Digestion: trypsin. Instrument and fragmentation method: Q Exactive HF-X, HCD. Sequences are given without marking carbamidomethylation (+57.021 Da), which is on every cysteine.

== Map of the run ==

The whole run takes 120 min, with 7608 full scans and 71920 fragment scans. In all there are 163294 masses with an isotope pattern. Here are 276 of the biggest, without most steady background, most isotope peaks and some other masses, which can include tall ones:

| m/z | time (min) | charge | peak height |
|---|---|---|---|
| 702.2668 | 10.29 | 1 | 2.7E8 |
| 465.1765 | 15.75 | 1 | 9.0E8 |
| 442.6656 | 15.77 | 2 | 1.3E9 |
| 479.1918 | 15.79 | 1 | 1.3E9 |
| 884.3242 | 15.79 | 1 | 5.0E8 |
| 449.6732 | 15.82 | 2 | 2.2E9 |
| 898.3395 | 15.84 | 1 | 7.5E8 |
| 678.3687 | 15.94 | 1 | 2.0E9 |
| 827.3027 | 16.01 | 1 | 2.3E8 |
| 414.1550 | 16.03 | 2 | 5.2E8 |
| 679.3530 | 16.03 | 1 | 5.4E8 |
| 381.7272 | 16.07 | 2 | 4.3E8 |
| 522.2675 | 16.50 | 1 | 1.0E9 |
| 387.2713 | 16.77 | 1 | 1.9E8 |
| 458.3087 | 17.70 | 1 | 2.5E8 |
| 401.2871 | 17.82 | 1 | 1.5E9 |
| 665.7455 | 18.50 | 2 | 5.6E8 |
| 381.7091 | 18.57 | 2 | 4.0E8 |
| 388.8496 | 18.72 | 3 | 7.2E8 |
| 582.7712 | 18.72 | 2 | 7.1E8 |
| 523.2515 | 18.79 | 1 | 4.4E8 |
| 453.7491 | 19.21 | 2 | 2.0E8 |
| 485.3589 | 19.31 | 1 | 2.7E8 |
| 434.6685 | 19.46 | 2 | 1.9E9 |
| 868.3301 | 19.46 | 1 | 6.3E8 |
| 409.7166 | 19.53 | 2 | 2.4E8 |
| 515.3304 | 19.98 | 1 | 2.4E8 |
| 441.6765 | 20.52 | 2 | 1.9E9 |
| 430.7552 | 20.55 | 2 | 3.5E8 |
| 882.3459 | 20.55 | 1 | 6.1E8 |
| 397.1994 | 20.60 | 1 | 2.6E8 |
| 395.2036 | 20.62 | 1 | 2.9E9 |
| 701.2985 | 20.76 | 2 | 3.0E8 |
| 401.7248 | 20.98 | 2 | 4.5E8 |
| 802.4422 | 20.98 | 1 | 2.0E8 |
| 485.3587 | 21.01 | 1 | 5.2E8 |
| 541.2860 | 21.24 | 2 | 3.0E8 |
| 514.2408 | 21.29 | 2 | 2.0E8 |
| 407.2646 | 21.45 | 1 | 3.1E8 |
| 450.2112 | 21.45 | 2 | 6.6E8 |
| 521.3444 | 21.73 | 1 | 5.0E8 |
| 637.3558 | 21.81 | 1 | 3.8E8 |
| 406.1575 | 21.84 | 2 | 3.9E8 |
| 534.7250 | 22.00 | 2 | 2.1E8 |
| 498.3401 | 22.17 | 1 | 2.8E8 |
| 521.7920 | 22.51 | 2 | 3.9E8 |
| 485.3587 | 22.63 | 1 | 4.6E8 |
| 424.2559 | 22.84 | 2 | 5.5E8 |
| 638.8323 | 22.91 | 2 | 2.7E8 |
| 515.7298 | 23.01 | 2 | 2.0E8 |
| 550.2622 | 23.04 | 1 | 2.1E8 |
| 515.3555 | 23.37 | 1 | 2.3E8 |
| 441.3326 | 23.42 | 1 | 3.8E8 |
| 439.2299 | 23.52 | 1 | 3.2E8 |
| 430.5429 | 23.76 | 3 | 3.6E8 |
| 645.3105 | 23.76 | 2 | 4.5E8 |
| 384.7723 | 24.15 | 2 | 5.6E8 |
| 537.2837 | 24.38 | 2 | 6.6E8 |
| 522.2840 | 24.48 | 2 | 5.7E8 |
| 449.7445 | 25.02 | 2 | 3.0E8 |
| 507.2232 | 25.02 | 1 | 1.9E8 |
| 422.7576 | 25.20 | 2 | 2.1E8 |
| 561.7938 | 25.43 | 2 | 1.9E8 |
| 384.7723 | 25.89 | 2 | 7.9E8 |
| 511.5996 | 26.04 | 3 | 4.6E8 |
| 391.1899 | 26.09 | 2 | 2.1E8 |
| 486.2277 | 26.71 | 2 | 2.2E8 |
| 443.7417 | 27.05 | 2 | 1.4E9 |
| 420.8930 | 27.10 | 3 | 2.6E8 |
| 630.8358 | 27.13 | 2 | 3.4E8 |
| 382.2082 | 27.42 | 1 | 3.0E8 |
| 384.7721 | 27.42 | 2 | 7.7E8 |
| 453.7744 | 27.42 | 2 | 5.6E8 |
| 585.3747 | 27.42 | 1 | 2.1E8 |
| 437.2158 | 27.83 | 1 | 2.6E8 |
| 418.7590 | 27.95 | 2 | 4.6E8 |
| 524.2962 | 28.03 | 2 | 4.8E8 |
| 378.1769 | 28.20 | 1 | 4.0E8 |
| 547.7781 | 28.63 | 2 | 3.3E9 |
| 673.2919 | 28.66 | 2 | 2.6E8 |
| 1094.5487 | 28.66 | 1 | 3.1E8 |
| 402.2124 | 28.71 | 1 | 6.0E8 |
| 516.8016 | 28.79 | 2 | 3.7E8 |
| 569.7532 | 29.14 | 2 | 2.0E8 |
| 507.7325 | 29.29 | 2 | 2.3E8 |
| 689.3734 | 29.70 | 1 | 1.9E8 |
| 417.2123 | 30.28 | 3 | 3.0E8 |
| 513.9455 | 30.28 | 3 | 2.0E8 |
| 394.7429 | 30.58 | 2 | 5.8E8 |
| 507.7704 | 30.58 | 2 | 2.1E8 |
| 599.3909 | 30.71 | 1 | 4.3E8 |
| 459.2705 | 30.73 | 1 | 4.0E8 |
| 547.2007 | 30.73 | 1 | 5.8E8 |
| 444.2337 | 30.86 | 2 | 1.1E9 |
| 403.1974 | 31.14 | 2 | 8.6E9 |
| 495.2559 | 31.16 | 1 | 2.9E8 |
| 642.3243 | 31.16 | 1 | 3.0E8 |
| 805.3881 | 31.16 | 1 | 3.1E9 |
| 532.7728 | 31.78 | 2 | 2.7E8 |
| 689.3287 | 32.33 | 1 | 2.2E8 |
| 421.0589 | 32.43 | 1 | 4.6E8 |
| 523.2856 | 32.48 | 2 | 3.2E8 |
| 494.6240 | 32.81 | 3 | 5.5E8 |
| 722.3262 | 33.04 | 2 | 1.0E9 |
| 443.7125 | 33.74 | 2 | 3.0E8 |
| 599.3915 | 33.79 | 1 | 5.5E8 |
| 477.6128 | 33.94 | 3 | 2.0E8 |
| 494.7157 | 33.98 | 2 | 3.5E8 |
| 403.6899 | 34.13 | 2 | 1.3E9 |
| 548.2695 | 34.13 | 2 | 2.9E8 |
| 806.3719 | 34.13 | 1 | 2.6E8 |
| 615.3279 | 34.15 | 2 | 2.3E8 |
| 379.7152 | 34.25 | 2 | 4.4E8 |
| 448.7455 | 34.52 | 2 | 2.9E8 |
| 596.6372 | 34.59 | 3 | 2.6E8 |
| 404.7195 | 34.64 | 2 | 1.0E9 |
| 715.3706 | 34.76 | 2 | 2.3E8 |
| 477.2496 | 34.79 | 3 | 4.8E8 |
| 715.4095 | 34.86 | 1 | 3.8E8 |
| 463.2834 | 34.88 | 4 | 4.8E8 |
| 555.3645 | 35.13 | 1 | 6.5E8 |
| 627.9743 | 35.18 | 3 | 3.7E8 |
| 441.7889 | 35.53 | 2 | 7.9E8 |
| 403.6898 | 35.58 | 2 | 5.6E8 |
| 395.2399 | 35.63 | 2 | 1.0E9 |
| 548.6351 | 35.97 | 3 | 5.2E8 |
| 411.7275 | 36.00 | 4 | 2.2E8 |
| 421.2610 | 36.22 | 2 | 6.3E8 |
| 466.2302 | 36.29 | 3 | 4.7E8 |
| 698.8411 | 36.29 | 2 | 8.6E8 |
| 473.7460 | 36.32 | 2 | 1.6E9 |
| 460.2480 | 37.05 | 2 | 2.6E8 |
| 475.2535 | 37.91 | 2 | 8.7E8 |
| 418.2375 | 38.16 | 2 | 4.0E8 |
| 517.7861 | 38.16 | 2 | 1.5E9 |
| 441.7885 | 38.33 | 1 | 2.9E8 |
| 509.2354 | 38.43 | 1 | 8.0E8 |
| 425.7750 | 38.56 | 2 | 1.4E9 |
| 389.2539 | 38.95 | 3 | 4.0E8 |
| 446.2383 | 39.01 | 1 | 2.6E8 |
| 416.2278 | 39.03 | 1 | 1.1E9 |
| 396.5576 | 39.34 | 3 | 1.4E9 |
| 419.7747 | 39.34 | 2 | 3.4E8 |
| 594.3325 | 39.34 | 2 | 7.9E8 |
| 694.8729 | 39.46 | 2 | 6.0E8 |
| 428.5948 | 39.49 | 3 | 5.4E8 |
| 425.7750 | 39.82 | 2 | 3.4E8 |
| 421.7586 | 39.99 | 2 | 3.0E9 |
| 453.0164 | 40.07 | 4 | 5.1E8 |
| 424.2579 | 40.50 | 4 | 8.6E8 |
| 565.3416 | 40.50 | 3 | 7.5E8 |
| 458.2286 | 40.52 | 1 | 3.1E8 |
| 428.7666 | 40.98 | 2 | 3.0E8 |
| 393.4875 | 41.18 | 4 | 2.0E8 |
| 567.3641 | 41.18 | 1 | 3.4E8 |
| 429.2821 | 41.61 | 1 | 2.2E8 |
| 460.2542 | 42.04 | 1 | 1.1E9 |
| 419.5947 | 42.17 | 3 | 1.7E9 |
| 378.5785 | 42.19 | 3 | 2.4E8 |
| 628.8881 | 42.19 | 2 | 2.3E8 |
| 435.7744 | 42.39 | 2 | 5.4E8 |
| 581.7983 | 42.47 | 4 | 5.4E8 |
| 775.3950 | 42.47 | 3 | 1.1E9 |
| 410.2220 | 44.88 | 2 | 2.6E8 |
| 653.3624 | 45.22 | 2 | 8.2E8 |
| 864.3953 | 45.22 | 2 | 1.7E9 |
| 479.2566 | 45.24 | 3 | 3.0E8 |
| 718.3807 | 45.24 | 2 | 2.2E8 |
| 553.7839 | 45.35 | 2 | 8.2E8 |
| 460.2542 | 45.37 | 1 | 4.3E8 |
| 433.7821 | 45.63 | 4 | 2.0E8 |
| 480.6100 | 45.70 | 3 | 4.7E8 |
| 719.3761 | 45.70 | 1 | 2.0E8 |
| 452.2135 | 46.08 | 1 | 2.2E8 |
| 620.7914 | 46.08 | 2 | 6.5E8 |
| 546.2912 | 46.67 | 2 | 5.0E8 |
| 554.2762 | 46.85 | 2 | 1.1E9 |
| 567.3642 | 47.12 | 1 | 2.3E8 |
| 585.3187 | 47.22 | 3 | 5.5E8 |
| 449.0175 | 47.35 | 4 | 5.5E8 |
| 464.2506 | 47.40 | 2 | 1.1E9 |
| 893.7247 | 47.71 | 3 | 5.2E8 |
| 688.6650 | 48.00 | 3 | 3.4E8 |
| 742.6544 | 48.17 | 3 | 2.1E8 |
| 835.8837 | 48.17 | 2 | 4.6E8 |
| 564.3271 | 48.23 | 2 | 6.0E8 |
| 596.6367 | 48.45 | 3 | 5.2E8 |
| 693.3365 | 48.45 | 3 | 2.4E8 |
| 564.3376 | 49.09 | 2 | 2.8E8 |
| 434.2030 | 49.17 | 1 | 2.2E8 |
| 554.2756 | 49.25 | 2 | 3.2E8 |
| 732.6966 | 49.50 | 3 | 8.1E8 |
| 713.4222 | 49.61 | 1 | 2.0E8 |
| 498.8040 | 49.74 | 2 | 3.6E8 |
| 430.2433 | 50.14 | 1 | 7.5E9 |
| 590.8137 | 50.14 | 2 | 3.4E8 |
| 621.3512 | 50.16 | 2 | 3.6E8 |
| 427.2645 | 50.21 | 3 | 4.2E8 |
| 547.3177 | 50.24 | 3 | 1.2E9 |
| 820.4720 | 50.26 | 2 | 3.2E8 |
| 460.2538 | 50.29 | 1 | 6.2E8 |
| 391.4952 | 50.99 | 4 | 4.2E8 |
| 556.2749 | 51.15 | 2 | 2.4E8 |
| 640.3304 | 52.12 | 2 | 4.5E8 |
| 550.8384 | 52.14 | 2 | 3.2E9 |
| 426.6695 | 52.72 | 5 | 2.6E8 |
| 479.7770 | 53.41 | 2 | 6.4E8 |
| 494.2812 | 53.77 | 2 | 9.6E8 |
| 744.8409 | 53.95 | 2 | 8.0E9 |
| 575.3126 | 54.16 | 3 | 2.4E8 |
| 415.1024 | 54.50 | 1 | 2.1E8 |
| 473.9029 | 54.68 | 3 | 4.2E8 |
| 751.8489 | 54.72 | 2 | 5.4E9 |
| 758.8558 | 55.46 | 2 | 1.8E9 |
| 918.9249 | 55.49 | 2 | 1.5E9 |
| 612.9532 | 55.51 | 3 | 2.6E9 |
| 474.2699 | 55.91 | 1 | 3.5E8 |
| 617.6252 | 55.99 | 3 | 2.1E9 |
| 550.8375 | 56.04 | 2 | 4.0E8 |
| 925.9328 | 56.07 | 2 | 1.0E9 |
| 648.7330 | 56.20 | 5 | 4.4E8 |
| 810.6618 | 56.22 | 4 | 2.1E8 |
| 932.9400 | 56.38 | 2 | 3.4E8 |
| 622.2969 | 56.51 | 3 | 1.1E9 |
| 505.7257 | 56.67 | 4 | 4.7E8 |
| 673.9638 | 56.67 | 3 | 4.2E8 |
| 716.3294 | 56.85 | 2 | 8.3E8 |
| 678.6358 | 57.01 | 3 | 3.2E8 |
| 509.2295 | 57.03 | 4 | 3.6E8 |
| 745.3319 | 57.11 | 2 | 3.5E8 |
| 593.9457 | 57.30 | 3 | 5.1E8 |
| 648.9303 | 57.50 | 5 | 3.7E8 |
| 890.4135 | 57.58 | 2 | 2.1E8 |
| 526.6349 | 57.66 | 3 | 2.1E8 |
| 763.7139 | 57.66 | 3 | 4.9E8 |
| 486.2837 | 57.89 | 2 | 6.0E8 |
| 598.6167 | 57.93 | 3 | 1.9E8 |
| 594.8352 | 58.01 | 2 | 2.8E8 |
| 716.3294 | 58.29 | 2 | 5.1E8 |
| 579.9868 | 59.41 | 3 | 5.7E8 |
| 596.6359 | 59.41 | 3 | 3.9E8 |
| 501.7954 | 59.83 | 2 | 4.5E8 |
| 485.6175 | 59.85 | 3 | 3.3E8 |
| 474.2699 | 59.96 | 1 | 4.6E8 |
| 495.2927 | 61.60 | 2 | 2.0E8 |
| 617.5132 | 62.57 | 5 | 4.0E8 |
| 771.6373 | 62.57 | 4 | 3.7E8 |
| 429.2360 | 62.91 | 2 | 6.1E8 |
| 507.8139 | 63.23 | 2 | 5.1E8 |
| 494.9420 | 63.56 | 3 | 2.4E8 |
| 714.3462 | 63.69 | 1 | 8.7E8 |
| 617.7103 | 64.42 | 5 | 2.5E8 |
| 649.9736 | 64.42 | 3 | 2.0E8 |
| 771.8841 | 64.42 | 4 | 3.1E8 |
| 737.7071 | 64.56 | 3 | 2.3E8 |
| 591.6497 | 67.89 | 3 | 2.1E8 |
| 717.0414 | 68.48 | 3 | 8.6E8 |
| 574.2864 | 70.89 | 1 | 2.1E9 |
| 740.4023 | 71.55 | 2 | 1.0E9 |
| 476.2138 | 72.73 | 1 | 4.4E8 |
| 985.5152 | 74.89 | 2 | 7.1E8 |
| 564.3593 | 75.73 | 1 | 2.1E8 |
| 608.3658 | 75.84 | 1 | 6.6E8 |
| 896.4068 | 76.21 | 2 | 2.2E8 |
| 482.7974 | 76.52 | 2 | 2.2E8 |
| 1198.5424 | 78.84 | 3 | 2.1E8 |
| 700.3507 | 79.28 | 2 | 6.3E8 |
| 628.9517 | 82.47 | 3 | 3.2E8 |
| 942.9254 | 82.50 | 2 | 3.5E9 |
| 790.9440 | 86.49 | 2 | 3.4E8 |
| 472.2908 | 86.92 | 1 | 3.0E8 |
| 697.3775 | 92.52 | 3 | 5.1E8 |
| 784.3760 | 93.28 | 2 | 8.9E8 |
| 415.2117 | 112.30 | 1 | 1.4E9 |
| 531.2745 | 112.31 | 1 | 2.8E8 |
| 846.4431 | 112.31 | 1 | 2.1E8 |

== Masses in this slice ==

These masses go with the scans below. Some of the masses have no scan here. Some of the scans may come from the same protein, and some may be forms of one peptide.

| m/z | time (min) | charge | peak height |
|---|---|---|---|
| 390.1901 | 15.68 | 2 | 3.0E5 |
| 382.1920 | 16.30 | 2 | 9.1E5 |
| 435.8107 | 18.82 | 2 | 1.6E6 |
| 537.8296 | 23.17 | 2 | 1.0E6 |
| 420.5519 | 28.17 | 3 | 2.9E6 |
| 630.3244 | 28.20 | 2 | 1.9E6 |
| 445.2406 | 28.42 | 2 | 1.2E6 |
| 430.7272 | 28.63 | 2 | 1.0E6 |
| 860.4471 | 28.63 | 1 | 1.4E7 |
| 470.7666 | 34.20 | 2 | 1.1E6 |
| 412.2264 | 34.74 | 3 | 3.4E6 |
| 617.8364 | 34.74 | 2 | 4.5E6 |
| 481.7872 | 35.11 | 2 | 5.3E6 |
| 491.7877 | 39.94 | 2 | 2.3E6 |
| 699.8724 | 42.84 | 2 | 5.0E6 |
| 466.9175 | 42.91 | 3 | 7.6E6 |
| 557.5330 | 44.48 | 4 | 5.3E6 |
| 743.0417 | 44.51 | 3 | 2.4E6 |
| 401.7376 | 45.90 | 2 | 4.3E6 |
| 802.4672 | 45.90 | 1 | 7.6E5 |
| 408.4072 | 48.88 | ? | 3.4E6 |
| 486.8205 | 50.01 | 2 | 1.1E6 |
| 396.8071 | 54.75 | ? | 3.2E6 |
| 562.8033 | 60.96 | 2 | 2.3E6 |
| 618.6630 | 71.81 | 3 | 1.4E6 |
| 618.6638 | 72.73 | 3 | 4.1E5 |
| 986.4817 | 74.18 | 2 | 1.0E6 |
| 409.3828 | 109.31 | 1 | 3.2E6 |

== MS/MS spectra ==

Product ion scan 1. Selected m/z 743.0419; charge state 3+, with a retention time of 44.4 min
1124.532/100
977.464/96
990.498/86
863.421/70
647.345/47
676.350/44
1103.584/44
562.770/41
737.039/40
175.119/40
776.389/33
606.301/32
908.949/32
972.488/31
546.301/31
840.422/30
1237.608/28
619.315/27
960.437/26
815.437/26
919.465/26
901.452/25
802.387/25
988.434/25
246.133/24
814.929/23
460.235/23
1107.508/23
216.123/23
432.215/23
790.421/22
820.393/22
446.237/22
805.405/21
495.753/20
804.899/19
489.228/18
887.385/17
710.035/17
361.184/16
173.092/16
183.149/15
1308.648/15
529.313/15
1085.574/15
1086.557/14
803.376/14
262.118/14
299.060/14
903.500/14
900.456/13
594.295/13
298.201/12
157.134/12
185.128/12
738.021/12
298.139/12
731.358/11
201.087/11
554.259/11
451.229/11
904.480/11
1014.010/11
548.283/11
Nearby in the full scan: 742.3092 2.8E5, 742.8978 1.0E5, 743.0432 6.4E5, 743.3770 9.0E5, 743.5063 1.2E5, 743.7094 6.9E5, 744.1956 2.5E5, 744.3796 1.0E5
Explained peaks:
y10	1124.532
y9	977.464
b10	990.498
y8	863.421
y6	647.345
y19+++	676.350
b11	1103.584
y10++	562.770
parent-H2O+++	737.039
y1	175.119
y7	776.389
y17++	908.949
b10-H2O	972.488
y5	546.301
y16++	840.422
y11	1237.608
b6	619.315
y9-NH3	960.437
b9	919.465
b9-H2O	901.452
b8-H2O	802.387
b9++	460.235
y10-NH3	1107.508
y8++	432.215
b8	820.393
int. AIFN	446.237
y15++ M+1	805.405
b10++	495.753
y15++	804.899
y3	361.184
a2	173.092
y12	1308.648
b11-H2O	1085.574
b11-NH3	1086.557
b8-NH3	803.376
int. FN	262.118
int. AI-CO	157.134
int. AI	185.128
b3	298.139
b2	201.087
y10-NH3++	554.259
b9-H2O++	451.229
y19++	1014.010
b5	548.283
Call: EAPIHASNVAIFNSETGKADR (confidence 99%)

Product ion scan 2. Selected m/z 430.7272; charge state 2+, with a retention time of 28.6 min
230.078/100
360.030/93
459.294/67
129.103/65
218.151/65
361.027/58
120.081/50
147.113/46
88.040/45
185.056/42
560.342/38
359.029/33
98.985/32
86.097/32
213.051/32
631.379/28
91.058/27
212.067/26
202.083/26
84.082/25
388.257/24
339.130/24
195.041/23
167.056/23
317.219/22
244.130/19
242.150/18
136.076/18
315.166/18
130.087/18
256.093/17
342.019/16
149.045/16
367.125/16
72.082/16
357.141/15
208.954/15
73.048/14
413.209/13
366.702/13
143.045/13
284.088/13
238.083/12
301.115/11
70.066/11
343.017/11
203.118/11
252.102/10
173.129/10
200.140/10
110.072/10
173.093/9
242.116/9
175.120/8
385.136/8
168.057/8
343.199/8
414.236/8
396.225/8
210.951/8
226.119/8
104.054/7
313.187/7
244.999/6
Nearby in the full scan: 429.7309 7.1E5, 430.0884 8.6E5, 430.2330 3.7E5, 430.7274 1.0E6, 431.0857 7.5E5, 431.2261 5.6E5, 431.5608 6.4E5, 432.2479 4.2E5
Explained peaks:
b2	230.078
y5	459.294
y1-H2O	129.103
y2	218.151
y1	147.113
a1	88.040
y6	560.342
b2-NH3	213.051
y7	631.379
b2-H2O	212.067
a2	202.083
imm(K-NH3)	84.082
y4	388.257
y3	317.219
int. ATA	244.130
int. AAV	242.150
int. ATAA	315.166
y1-NH3	130.087
imm(V)	72.082
b3-NH3	284.088
b3	301.115
y2-H2O	200.140
b4-NH3	385.136
int. TAAV	343.199
int. ATA-H2O	226.119
int. AAVA	313.187
Call: DNATAAVAK (confidence 99%)

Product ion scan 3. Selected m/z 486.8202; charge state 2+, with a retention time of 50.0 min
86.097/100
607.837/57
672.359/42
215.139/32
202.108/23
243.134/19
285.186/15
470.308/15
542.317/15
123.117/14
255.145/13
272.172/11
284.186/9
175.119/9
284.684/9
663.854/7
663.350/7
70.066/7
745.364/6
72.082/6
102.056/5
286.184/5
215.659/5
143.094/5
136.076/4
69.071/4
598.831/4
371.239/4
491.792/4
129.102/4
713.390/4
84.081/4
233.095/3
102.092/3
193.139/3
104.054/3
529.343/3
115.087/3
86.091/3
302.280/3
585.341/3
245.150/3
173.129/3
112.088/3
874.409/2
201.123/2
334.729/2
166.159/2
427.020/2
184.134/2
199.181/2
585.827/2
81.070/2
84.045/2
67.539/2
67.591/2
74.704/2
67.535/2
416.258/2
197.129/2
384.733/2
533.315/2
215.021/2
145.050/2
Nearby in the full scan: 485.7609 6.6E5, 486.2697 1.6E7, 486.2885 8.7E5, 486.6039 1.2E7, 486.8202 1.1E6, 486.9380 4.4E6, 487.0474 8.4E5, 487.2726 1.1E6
Explained peaks:
imm(L/I)	86.097
b2	215.139
b4	470.308
y1	175.119
imm(V)	72.082
y2-NH3	286.184
b3	371.239
imm(K-NH3)	84.081
imm(R-NH3)	112.088
b2-H2O	197.129
Call: TIRVSIKR (confidence 30%)

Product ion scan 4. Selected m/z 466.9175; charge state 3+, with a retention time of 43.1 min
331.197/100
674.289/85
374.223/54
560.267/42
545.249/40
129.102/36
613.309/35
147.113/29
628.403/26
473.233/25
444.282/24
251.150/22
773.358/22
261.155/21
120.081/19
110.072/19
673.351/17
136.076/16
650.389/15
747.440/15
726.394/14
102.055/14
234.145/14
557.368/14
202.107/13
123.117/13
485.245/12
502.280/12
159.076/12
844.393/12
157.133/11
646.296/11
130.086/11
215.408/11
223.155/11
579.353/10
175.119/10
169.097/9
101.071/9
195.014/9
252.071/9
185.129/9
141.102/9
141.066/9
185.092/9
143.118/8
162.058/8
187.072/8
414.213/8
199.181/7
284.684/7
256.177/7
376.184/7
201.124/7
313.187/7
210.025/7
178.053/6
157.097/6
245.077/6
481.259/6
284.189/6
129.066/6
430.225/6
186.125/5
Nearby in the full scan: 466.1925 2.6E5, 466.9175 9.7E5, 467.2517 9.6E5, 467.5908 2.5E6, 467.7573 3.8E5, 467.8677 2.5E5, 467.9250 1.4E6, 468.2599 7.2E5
Explained peaks:
y6	560.267
y1-H2O	129.102
b5	613.309
y1	147.113
y5	473.233
b2	251.150
y3	261.155
imm(H)	110.072
y7	673.351
imm(Y)	136.076
b6	726.394
b4	485.245
y1-NH3	130.086
a2	223.155
imm(Q)	101.071
b3	414.213
y4	376.184
int. AQI	313.187
y2-H2O	186.125
Call: HIYAQIISPDGGK (confidence 99%)

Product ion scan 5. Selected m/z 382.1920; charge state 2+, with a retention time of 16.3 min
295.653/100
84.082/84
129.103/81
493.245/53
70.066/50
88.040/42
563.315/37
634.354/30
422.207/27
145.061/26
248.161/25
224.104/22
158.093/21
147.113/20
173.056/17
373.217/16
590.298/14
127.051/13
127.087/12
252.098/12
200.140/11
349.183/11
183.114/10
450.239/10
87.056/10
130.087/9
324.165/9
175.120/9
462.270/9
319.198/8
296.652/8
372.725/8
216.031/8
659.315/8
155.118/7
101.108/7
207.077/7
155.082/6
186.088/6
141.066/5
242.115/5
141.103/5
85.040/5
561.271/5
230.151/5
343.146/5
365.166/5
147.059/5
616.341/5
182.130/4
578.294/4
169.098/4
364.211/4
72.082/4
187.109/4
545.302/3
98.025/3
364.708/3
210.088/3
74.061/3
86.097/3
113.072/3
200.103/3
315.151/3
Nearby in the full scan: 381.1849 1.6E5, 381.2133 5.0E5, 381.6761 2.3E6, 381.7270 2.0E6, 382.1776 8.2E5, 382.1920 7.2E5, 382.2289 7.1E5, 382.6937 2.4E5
Explained peaks:
imm(K-NH3)	84.082
y1-H2O	129.103
y2	248.161
a2	158.093
y1	147.113
y4	450.239
a1	87.056
y1-NH3	130.087
y3	319.198
imm(K)	101.108
b2	186.088
y5-NH3	561.271
y2-H2O	230.151
y5	578.294
imm(T)	74.061
Call: NAQMATK (confidence 90%)

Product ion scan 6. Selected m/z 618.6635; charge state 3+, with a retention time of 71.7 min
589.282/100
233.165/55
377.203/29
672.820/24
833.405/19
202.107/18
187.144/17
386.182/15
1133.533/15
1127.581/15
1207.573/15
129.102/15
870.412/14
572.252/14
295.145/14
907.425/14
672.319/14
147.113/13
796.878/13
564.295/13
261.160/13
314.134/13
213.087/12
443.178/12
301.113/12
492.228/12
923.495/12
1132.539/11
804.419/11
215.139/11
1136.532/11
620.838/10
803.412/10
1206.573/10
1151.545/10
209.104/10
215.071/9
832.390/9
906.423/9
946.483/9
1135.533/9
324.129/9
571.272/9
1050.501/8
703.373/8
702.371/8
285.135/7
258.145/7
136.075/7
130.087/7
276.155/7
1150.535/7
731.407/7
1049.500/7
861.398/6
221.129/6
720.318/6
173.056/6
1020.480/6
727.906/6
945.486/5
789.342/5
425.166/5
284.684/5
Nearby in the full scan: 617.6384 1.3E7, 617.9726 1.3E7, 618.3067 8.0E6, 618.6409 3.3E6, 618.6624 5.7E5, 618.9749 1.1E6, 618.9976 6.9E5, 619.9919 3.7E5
Explained peaks:
y10	1127.581
y10++	564.295
b3	301.113
y8	923.495
y11++	620.838
b2	173.056
y13++	727.906
Call: GDQVTLIGFGTFSVKER (confidence 90%)

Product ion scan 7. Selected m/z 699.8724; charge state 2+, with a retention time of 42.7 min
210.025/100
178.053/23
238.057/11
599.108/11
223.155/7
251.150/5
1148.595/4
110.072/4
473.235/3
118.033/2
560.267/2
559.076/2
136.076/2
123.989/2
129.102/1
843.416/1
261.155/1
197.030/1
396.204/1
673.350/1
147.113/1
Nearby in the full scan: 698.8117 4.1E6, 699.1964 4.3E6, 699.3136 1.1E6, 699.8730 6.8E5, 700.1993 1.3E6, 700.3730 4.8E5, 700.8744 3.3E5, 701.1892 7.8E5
Same neutral mass as scan 4, in a different charge state and at about the same time. The peaks in common include scan 4's b2, y1, y3, y5, y6 and y7.
Explained peaks:
a2	223.155
b2	251.150
y11	1148.595
imm(H)	110.072
y5	473.235
y6	560.267
imm(Y)	136.076
y1-H2O	129.102
y3	261.155
b3-H2O	396.204
y7	673.350
y1	147.113
Call: HIYAQIISPDGGK (confidence 99%)

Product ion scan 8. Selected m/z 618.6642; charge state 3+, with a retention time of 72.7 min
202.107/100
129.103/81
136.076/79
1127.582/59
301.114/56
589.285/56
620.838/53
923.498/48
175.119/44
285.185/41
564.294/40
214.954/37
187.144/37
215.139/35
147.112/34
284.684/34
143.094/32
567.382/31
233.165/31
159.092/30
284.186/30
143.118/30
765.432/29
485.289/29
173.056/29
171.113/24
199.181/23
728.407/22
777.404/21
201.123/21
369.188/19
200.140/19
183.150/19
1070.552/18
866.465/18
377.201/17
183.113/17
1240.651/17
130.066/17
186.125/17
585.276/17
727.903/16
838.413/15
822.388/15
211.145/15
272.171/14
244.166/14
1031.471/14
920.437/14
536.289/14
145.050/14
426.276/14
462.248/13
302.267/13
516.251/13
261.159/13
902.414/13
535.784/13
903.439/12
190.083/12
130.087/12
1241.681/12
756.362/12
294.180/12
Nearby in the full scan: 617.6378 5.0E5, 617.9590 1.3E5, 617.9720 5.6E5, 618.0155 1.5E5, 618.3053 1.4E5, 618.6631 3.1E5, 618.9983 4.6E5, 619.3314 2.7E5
Same precursor as scan 6. Shared peaks include that scan's b2, b3, y8, y10, y10++, y11++ and y13++.
Explained peaks:
y10	1127.582
b3	301.114
y11++	620.838
y8	923.498
y1	175.119
y10++	564.294
y6	765.432
b2	173.056
y13++ M+1	728.407
y9	1070.552
y7	866.465
y11	1240.651
y13++	727.903
y9++ M+1	536.289
y8++	462.248
y9++	535.784
Call: GDQVTLIGFGTFSVKER (confidence 99%)

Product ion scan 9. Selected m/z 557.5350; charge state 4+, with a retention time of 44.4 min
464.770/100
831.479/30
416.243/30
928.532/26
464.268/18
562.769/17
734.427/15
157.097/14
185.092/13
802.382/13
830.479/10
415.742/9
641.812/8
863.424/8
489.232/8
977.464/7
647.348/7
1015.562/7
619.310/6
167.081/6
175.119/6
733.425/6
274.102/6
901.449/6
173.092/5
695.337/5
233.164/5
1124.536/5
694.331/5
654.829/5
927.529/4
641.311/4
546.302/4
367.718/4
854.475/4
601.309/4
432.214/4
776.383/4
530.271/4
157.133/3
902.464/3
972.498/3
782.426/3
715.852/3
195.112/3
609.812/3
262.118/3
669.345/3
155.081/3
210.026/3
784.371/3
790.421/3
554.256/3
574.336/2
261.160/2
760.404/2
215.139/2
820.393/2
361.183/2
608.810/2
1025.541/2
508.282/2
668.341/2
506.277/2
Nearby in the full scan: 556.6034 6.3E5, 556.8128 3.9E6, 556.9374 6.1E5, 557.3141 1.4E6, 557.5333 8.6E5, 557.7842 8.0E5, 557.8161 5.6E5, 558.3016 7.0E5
The same neutral mass as scan 1, in a different charge state and at about the same time. Shared peaks include that scan's y5, y6, y7, y8, y8++, y9, y10 and y10++.
Explained peaks:
y10++	562.769
b8-H2O	802.382
y8	863.424
y9++	489.232
y9	977.464
y6	647.348
b6	619.310
y1	175.119
b9-H2O	901.449
a2	173.092
y10	1124.536
y12++	654.829
y5	546.302
b6-H2O	601.309
y8++	432.214
y7	776.383
b5-H2O	530.271
b10-H2O	972.498
y10-NH3++	554.256
b8	820.393
y3	361.183
Call: EAPIHASNVAIFNSETGKADR (confidence 99%)

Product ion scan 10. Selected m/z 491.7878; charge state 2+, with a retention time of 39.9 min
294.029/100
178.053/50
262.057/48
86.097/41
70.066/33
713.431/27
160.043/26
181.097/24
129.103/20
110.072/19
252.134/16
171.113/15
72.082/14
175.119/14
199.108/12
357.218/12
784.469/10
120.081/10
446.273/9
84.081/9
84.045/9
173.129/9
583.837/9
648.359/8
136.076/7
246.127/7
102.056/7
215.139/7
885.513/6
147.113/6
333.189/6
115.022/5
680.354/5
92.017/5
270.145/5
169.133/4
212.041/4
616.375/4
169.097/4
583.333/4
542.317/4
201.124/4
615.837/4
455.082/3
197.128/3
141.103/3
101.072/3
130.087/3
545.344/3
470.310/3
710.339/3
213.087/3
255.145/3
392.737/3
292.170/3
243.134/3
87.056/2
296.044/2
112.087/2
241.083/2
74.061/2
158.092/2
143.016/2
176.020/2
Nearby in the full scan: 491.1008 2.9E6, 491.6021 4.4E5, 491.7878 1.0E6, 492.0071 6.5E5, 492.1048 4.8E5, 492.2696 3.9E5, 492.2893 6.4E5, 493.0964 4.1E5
Explained peaks:
imm(L/I)	86.097
imm(P)	70.066
y6	713.431
b3-H2O	252.134
y1	175.119
y6++	357.218
b3	270.145
y5	616.375
imm(R-NH3)	112.087
imm(T)	74.061
y1-NH3	158.092
Call: ATPPDLK[Methyl]AR (confidence 20%); else PTAVAVTPAR (confidence 15%)
The evidence is split between these peptides.

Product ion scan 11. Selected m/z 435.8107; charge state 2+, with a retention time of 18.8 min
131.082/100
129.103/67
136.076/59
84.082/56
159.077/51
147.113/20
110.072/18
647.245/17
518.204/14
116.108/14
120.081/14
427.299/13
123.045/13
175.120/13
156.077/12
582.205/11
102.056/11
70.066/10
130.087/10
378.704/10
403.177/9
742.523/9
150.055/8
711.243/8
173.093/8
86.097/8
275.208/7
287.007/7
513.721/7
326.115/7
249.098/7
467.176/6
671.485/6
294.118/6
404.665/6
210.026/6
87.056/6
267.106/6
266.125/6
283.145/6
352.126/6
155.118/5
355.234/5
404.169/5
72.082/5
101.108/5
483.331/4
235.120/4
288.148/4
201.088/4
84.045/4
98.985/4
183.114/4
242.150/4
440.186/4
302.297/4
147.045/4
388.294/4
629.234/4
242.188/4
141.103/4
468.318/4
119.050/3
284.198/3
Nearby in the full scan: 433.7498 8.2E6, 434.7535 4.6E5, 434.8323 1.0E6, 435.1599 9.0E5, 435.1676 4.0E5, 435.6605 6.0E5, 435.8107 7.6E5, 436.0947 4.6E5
Explained peaks:
y1-H2O	129.103
imm(K-NH3)	84.082
y1	147.113
parent-NH3++	427.299
y1-NH3	130.087
y7	742.523
imm(L/I)	86.097
y2	275.208
y6	671.485
a1	101.108
b5	483.331
b2-NH3	183.114
y3	388.294
Call: KAIGILKK (confidence 90%)

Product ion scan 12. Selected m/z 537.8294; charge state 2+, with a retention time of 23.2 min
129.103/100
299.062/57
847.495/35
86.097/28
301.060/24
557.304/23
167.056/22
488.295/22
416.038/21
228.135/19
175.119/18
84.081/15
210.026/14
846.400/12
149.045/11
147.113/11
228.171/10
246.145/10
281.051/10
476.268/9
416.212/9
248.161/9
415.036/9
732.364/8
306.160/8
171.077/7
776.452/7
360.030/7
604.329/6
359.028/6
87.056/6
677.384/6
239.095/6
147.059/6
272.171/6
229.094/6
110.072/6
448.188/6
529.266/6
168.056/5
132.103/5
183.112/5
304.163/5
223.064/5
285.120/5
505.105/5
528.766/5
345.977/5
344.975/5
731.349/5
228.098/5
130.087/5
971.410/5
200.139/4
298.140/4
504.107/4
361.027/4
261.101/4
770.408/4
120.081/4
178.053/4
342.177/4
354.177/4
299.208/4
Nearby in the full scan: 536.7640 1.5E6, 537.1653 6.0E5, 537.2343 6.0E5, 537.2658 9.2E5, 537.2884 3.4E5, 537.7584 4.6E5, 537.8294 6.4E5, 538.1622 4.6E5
Explained peaks:
y1-H2O	129.103
y8	847.495
imm(L/I)	86.097
y9++	488.295
imm(K-NH3)	84.081
y1	147.113
b2	228.171
y2	248.161
y7	776.452
imm(N)	87.056
y6	677.384
y1-NH3	130.087
b3	299.208
Call: VKAVNTTITK (confidence 99%)

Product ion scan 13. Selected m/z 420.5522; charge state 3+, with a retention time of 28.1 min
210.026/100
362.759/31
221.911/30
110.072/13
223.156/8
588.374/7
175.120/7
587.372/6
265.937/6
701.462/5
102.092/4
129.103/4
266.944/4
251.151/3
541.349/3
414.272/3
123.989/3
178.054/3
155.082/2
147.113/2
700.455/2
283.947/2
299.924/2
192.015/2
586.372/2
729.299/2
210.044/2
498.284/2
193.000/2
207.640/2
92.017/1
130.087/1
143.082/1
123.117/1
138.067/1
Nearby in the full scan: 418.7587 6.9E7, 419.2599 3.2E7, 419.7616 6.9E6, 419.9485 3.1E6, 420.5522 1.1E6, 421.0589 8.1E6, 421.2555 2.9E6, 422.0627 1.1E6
Explained peaks:
y1-H2O	129.103
y4	414.272
y1	147.113
b7-H2O	729.299
y4++	207.640
y1-NH3	130.087
Call: EAAM[Oxidation]RGDVPGLK (confidence 60%)

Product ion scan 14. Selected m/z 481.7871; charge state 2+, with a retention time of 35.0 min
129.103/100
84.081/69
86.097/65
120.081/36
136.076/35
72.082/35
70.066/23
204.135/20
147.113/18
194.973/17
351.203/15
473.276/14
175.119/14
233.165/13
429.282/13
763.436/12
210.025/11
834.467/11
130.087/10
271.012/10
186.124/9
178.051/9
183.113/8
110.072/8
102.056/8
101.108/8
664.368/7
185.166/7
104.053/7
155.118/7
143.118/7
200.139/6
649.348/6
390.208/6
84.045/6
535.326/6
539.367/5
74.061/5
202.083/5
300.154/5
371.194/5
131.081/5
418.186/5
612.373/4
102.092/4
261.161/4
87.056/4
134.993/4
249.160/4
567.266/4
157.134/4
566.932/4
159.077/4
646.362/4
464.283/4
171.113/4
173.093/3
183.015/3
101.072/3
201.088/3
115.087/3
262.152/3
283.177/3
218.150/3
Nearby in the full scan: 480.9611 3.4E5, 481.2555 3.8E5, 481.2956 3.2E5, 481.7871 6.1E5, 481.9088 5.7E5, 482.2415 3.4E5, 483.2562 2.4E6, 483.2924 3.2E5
Explained peaks:
y1-H2O	129.103
imm(K-NH3)	84.081
imm(L/I)	86.097
imm(F)	120.081
imm(V)	72.082
y2	204.135
y1	147.113
y3	351.203
parent-NH3++	473.276
y7	763.436
y8	834.467
y1-NH3	130.087
y2-H2O	186.124
b2-NH3	183.113
imm(E)	102.056
a1	101.108
y6	664.368
b2	200.139
imm(E-H2O)	84.045
y5	535.326
int. AVE	300.154
int. AVEA	371.194
b6	612.373
y6-H2O	646.362
y4	464.283
Call: KAVEALFGK (confidence 99%)

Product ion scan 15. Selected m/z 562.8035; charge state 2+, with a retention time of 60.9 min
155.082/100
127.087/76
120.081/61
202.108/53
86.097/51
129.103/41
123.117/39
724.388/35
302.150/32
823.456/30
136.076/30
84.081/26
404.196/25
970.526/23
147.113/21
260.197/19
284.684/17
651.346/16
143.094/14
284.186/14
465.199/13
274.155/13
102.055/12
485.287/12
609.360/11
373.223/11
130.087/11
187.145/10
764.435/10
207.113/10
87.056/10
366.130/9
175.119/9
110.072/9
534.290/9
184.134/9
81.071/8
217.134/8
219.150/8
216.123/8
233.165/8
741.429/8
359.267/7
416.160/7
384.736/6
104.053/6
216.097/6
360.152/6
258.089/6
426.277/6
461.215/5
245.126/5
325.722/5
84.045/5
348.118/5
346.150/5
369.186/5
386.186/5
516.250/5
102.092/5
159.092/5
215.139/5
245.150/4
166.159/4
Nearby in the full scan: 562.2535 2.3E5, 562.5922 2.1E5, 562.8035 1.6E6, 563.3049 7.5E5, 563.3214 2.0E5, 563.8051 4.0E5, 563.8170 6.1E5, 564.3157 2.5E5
Explained peaks:
b2	155.082
a2	127.087
imm(F)	120.081
imm(L/I)	86.097
y1-H2O	129.103
y6	724.388
b3	302.150
y7	823.456
imm(Y)	136.076
imm(K-NH3)	84.081
y8	970.526
y1	147.113
y2	260.197
int. VDSY	465.199
a3	274.155
y5	609.360
y1-NH3	130.087
int. DSY	366.130
y9++	534.290
y3	359.267
int. DSY-H2O	348.118
b5	516.250
Call: GPFVDSYVLK (confidence 99%)

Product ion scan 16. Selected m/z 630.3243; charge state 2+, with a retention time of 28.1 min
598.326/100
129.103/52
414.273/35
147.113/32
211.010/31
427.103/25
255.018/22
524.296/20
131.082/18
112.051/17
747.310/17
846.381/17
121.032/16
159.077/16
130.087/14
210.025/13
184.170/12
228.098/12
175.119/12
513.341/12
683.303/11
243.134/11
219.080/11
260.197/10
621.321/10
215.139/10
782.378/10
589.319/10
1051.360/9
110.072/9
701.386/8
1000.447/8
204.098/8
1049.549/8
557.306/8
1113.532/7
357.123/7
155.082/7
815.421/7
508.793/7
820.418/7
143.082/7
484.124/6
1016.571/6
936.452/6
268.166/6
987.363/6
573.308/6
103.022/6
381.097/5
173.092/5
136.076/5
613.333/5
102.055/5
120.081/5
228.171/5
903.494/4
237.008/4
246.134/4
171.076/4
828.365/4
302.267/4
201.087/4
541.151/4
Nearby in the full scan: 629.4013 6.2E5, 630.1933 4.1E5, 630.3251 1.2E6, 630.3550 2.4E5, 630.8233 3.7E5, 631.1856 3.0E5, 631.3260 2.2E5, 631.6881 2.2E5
Explained peaks:
parent-CH4SO++	598.326
y1-H2O	129.103
y4	414.273
y1	147.113
b7	747.310
b8	846.381
y1-NH3	130.087
y5	513.341
y2	260.197
parent-H2O++	621.321
b8-CH4SO	782.378
b10	1000.447
b11	1113.532
b10-CH4SO	936.452
int. PGL	268.166
a2	173.092
a1	102.055
b8-H2O	828.365
b2	201.087
Call: EAAM[Oxidation]RGDVPGLK (confidence 90%)

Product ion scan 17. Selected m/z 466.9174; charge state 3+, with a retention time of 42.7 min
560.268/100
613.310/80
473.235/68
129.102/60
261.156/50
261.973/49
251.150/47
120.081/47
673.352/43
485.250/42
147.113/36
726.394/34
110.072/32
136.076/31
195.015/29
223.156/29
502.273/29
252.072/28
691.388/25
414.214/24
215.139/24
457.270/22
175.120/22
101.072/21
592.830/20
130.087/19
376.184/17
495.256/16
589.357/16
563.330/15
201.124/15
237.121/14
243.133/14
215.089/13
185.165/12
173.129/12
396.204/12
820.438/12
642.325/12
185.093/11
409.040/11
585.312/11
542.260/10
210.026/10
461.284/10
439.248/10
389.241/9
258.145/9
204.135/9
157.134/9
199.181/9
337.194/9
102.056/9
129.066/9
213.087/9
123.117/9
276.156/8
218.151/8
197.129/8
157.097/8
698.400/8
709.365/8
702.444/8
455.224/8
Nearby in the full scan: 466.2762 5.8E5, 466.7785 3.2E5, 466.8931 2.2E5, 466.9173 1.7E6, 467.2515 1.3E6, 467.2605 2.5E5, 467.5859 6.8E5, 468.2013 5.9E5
Same neutral mass as scan 7, in a different charge state and at about the same time. Recurring here: scan 7's b2, y1, y3, y5, y6 and y7.
Explained peaks:
y6	560.268
b5	613.310
y5	473.235
y1-H2O	129.102
y3	261.156
b2	251.150
y7	673.352
b4	485.250
y1	147.113
b6	726.394
imm(H)	110.072
imm(Y)	136.076
a2	223.156
b3	414.214
imm(Q)	101.072
y1-NH3	130.087
y4	376.184
int. IS	201.124
y5++	237.121
int. IS-CO	173.129
b3-H2O	396.204
int. SP	185.093
a5	585.312
y6-H2O	542.260
y2	204.135
int. PD	213.087
int. SP-CO	157.097
a6	698.400
b6-NH3	709.365
y5-H2O	455.224
Call: HIYAQIISPDGGK (confidence 99%)

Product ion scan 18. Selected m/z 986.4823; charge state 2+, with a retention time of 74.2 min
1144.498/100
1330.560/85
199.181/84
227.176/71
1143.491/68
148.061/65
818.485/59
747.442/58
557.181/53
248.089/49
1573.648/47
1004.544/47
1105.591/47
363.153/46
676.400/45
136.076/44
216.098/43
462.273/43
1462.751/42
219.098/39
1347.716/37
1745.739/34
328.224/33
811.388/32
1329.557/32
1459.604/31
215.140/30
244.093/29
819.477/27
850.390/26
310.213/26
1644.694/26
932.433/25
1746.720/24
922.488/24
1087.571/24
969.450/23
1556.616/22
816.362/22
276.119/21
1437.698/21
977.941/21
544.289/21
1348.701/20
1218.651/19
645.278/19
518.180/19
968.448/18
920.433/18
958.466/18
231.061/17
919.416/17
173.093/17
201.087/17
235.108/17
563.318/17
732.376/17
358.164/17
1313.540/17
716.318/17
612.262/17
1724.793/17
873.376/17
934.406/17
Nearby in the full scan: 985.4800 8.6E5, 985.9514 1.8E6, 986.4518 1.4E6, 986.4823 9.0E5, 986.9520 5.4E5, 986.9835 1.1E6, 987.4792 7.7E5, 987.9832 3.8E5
Explained peaks:
y1	148.061
b8	818.485
b7	747.442
b10	1004.544
b11	1105.591
y4	363.153
b6	676.400
imm(Y)	136.076
int. SGA	216.098
b4	462.273
b14	1462.751
y2	219.098
b13	1347.716
b11-H2O	1087.571
y3	276.119
b11-H2O++	544.289
y2-H2O	201.087
b5	563.318
int. LED	358.164
Call: KAYVTLAAGETLEDFSGAE (confidence 99%)

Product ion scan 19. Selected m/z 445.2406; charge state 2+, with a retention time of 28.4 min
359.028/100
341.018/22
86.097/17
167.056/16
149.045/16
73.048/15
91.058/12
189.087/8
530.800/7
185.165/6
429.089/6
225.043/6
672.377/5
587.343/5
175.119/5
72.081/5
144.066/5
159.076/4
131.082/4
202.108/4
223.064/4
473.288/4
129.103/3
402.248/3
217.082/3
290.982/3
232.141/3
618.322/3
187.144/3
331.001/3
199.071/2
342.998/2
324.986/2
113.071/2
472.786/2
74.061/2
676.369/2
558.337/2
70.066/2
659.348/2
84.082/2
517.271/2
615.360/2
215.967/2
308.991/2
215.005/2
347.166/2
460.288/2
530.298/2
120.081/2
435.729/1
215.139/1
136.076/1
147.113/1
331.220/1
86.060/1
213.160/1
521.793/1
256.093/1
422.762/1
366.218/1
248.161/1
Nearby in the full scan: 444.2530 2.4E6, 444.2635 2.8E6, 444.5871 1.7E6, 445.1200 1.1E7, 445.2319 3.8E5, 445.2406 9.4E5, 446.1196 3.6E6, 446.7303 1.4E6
Explained peaks:
imm(L/I)	86.097
y1	175.119
y2	232.141
imm(T)	74.061
y5	517.271
y3	347.166
Call: SLTAGLDGR (confidence 40%)

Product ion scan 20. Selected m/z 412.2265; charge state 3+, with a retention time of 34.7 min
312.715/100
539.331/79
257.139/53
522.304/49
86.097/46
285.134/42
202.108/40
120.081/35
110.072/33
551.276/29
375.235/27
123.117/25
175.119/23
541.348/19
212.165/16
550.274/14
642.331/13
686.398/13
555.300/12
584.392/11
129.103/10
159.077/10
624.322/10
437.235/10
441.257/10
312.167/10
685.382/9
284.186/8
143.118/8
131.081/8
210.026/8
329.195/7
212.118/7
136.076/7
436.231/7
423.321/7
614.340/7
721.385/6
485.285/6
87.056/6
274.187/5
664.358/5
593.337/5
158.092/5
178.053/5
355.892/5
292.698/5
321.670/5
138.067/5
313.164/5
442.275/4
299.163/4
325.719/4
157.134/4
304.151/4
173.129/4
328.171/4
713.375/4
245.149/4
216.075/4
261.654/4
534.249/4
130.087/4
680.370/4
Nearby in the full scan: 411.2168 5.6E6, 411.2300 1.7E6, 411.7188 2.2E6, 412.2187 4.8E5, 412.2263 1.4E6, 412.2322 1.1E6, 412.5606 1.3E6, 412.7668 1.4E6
Explained peaks:
y4	522.304
imm(L/I)	86.097
imm(F)	120.081
y3	375.235
y1	175.119
b6	642.331
b5	555.300
b6-H2O	624.322
b4	441.257
a6	614.340
a1	87.056
y2	274.187
y5	593.337
y1-NH3	158.092
b6++	321.670
b3	328.171
b7	713.375
y4++	261.654
y6	680.370
Call: NRGLNSAFTVR (confidence 99%)
Probably mixed in: HFPLPGR [z=2] - b2 285.134, y3 329.195, y4 442.275, y5 539.331, y6 686.398

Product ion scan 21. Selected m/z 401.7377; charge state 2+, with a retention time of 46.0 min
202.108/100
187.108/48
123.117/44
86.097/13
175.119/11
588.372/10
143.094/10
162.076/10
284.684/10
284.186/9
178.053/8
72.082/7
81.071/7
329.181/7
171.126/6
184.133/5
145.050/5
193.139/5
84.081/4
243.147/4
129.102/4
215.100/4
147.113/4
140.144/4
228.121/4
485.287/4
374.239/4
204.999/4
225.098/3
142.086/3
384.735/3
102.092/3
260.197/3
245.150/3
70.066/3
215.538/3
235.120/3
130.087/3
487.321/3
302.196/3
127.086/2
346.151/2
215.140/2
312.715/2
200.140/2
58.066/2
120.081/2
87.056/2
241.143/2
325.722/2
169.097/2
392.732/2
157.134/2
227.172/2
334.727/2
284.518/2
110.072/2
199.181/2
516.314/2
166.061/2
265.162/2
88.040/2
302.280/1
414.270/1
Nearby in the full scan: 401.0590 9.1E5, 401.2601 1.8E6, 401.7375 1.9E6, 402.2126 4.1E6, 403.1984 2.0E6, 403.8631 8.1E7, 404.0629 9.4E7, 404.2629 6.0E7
Explained peaks:
a2	187.108
imm(L/I)	86.097
y5	588.372
imm(V)	72.082
int. TLN	329.181
imm(K-NH3)	84.081
y1-H2O	129.102
b2	215.100
y1	147.113
y3	374.239
y2	260.197
y1-NH3	130.087
y4	487.321
imm(N)	87.056
parent-H2O++	392.732
a1	88.040
Call: DVTLNIK (confidence 95%)

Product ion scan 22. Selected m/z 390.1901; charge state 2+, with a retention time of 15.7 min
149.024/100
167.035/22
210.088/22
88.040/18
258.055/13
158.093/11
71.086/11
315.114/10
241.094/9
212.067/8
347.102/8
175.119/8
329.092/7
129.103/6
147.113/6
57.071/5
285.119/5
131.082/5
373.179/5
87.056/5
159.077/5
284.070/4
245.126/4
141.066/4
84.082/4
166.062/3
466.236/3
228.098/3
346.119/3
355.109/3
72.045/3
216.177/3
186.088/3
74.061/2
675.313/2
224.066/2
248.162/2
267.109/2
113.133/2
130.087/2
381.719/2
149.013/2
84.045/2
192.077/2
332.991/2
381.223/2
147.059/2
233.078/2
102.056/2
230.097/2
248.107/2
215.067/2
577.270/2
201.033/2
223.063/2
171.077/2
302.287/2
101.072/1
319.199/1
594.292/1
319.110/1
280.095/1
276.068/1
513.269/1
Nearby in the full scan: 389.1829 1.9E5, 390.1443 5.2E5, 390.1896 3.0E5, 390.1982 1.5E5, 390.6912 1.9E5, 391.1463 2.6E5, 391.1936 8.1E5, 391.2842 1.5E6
Relative to scan 5, the neutral mass is about 16.00 Da heavier. The peaks in common include scan 5's b2, y1, y2 and y3. Moved by the same mass: that scan's y4 to 466.236, y5 to 594.292.
Explained peaks:
a2	158.093
y1-H2O	129.103
y1	147.113
a1	87.056
imm(K-NH3)	84.082
y4	466.236
b2	186.088
imm(T)	74.061
y2	248.162
y1-NH3	130.087
imm(Q-NH3)	84.045
y5-NH3	577.270
imm(Q)	101.072
y3	319.199
y5	594.292
Call: NAQM[Oxidation]ATK (confidence 90%)

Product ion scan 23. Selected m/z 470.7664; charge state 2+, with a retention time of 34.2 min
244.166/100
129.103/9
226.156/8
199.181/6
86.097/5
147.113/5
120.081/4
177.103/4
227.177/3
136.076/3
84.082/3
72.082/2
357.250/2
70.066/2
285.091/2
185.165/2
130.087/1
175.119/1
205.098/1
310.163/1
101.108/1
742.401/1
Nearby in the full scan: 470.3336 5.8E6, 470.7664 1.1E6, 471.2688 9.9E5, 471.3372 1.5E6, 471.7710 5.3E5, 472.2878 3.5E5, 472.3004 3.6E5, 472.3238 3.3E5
Explained peaks:
y1-H2O	129.103
y1	147.113
imm(F)	120.081
a2	177.103
imm(K-NH3)	84.082
imm(V)	72.082
y3-NH3	357.250
y1-NH3	130.087
b2	205.098
imm(K)	101.108
Call: GFGAFSVKK (confidence 50%)

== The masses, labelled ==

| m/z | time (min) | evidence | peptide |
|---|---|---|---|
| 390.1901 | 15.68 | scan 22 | NAQM[Oxidation]ATK |
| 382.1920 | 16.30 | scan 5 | NAQMATK |
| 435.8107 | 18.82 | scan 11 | KAIGILKK |
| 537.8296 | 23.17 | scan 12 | VKAVNTTITK |
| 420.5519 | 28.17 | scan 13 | EAAM[Oxidation]RGDVPGLK (uncertain) |
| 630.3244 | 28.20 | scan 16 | EAAM[Oxidation]RGDVPGLK |
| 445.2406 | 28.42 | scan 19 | SLTAGLDGR (only a guess) |
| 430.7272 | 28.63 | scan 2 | DNATAAVAK |
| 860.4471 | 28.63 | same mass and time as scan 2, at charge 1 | DNATAAVAK |
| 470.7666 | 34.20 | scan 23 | GFGAFSVKK (uncertain) |
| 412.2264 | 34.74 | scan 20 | NRGLNSAFTVR |
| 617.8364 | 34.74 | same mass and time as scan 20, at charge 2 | NRGLNSAFTVR |
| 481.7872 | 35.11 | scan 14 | KAVEALFGK |
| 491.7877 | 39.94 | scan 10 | ATPPDLK[Methyl]AR (only a guess) |
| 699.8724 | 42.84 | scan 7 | HIYAQIISPDGGK |
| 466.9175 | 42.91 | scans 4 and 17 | HIYAQIISPDGGK |
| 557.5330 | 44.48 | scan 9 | EAPIHASNVAIFNSETGKADR |
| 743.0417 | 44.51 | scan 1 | EAPIHASNVAIFNSETGKADR |
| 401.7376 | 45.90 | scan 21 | DVTLNIK |
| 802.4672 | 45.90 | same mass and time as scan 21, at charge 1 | DVTLNIK |
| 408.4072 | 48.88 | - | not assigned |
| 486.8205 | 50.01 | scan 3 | TIRVSIKR (only a guess) |
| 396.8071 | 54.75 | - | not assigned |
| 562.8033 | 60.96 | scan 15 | GPFVDSYVLK |
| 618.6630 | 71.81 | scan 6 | GDQVTLIGFGTFSVKER |
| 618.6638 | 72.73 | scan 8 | GDQVTLIGFGTFSVKER |
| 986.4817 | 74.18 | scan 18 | KAYVTLAAGETLEDFSGAE |
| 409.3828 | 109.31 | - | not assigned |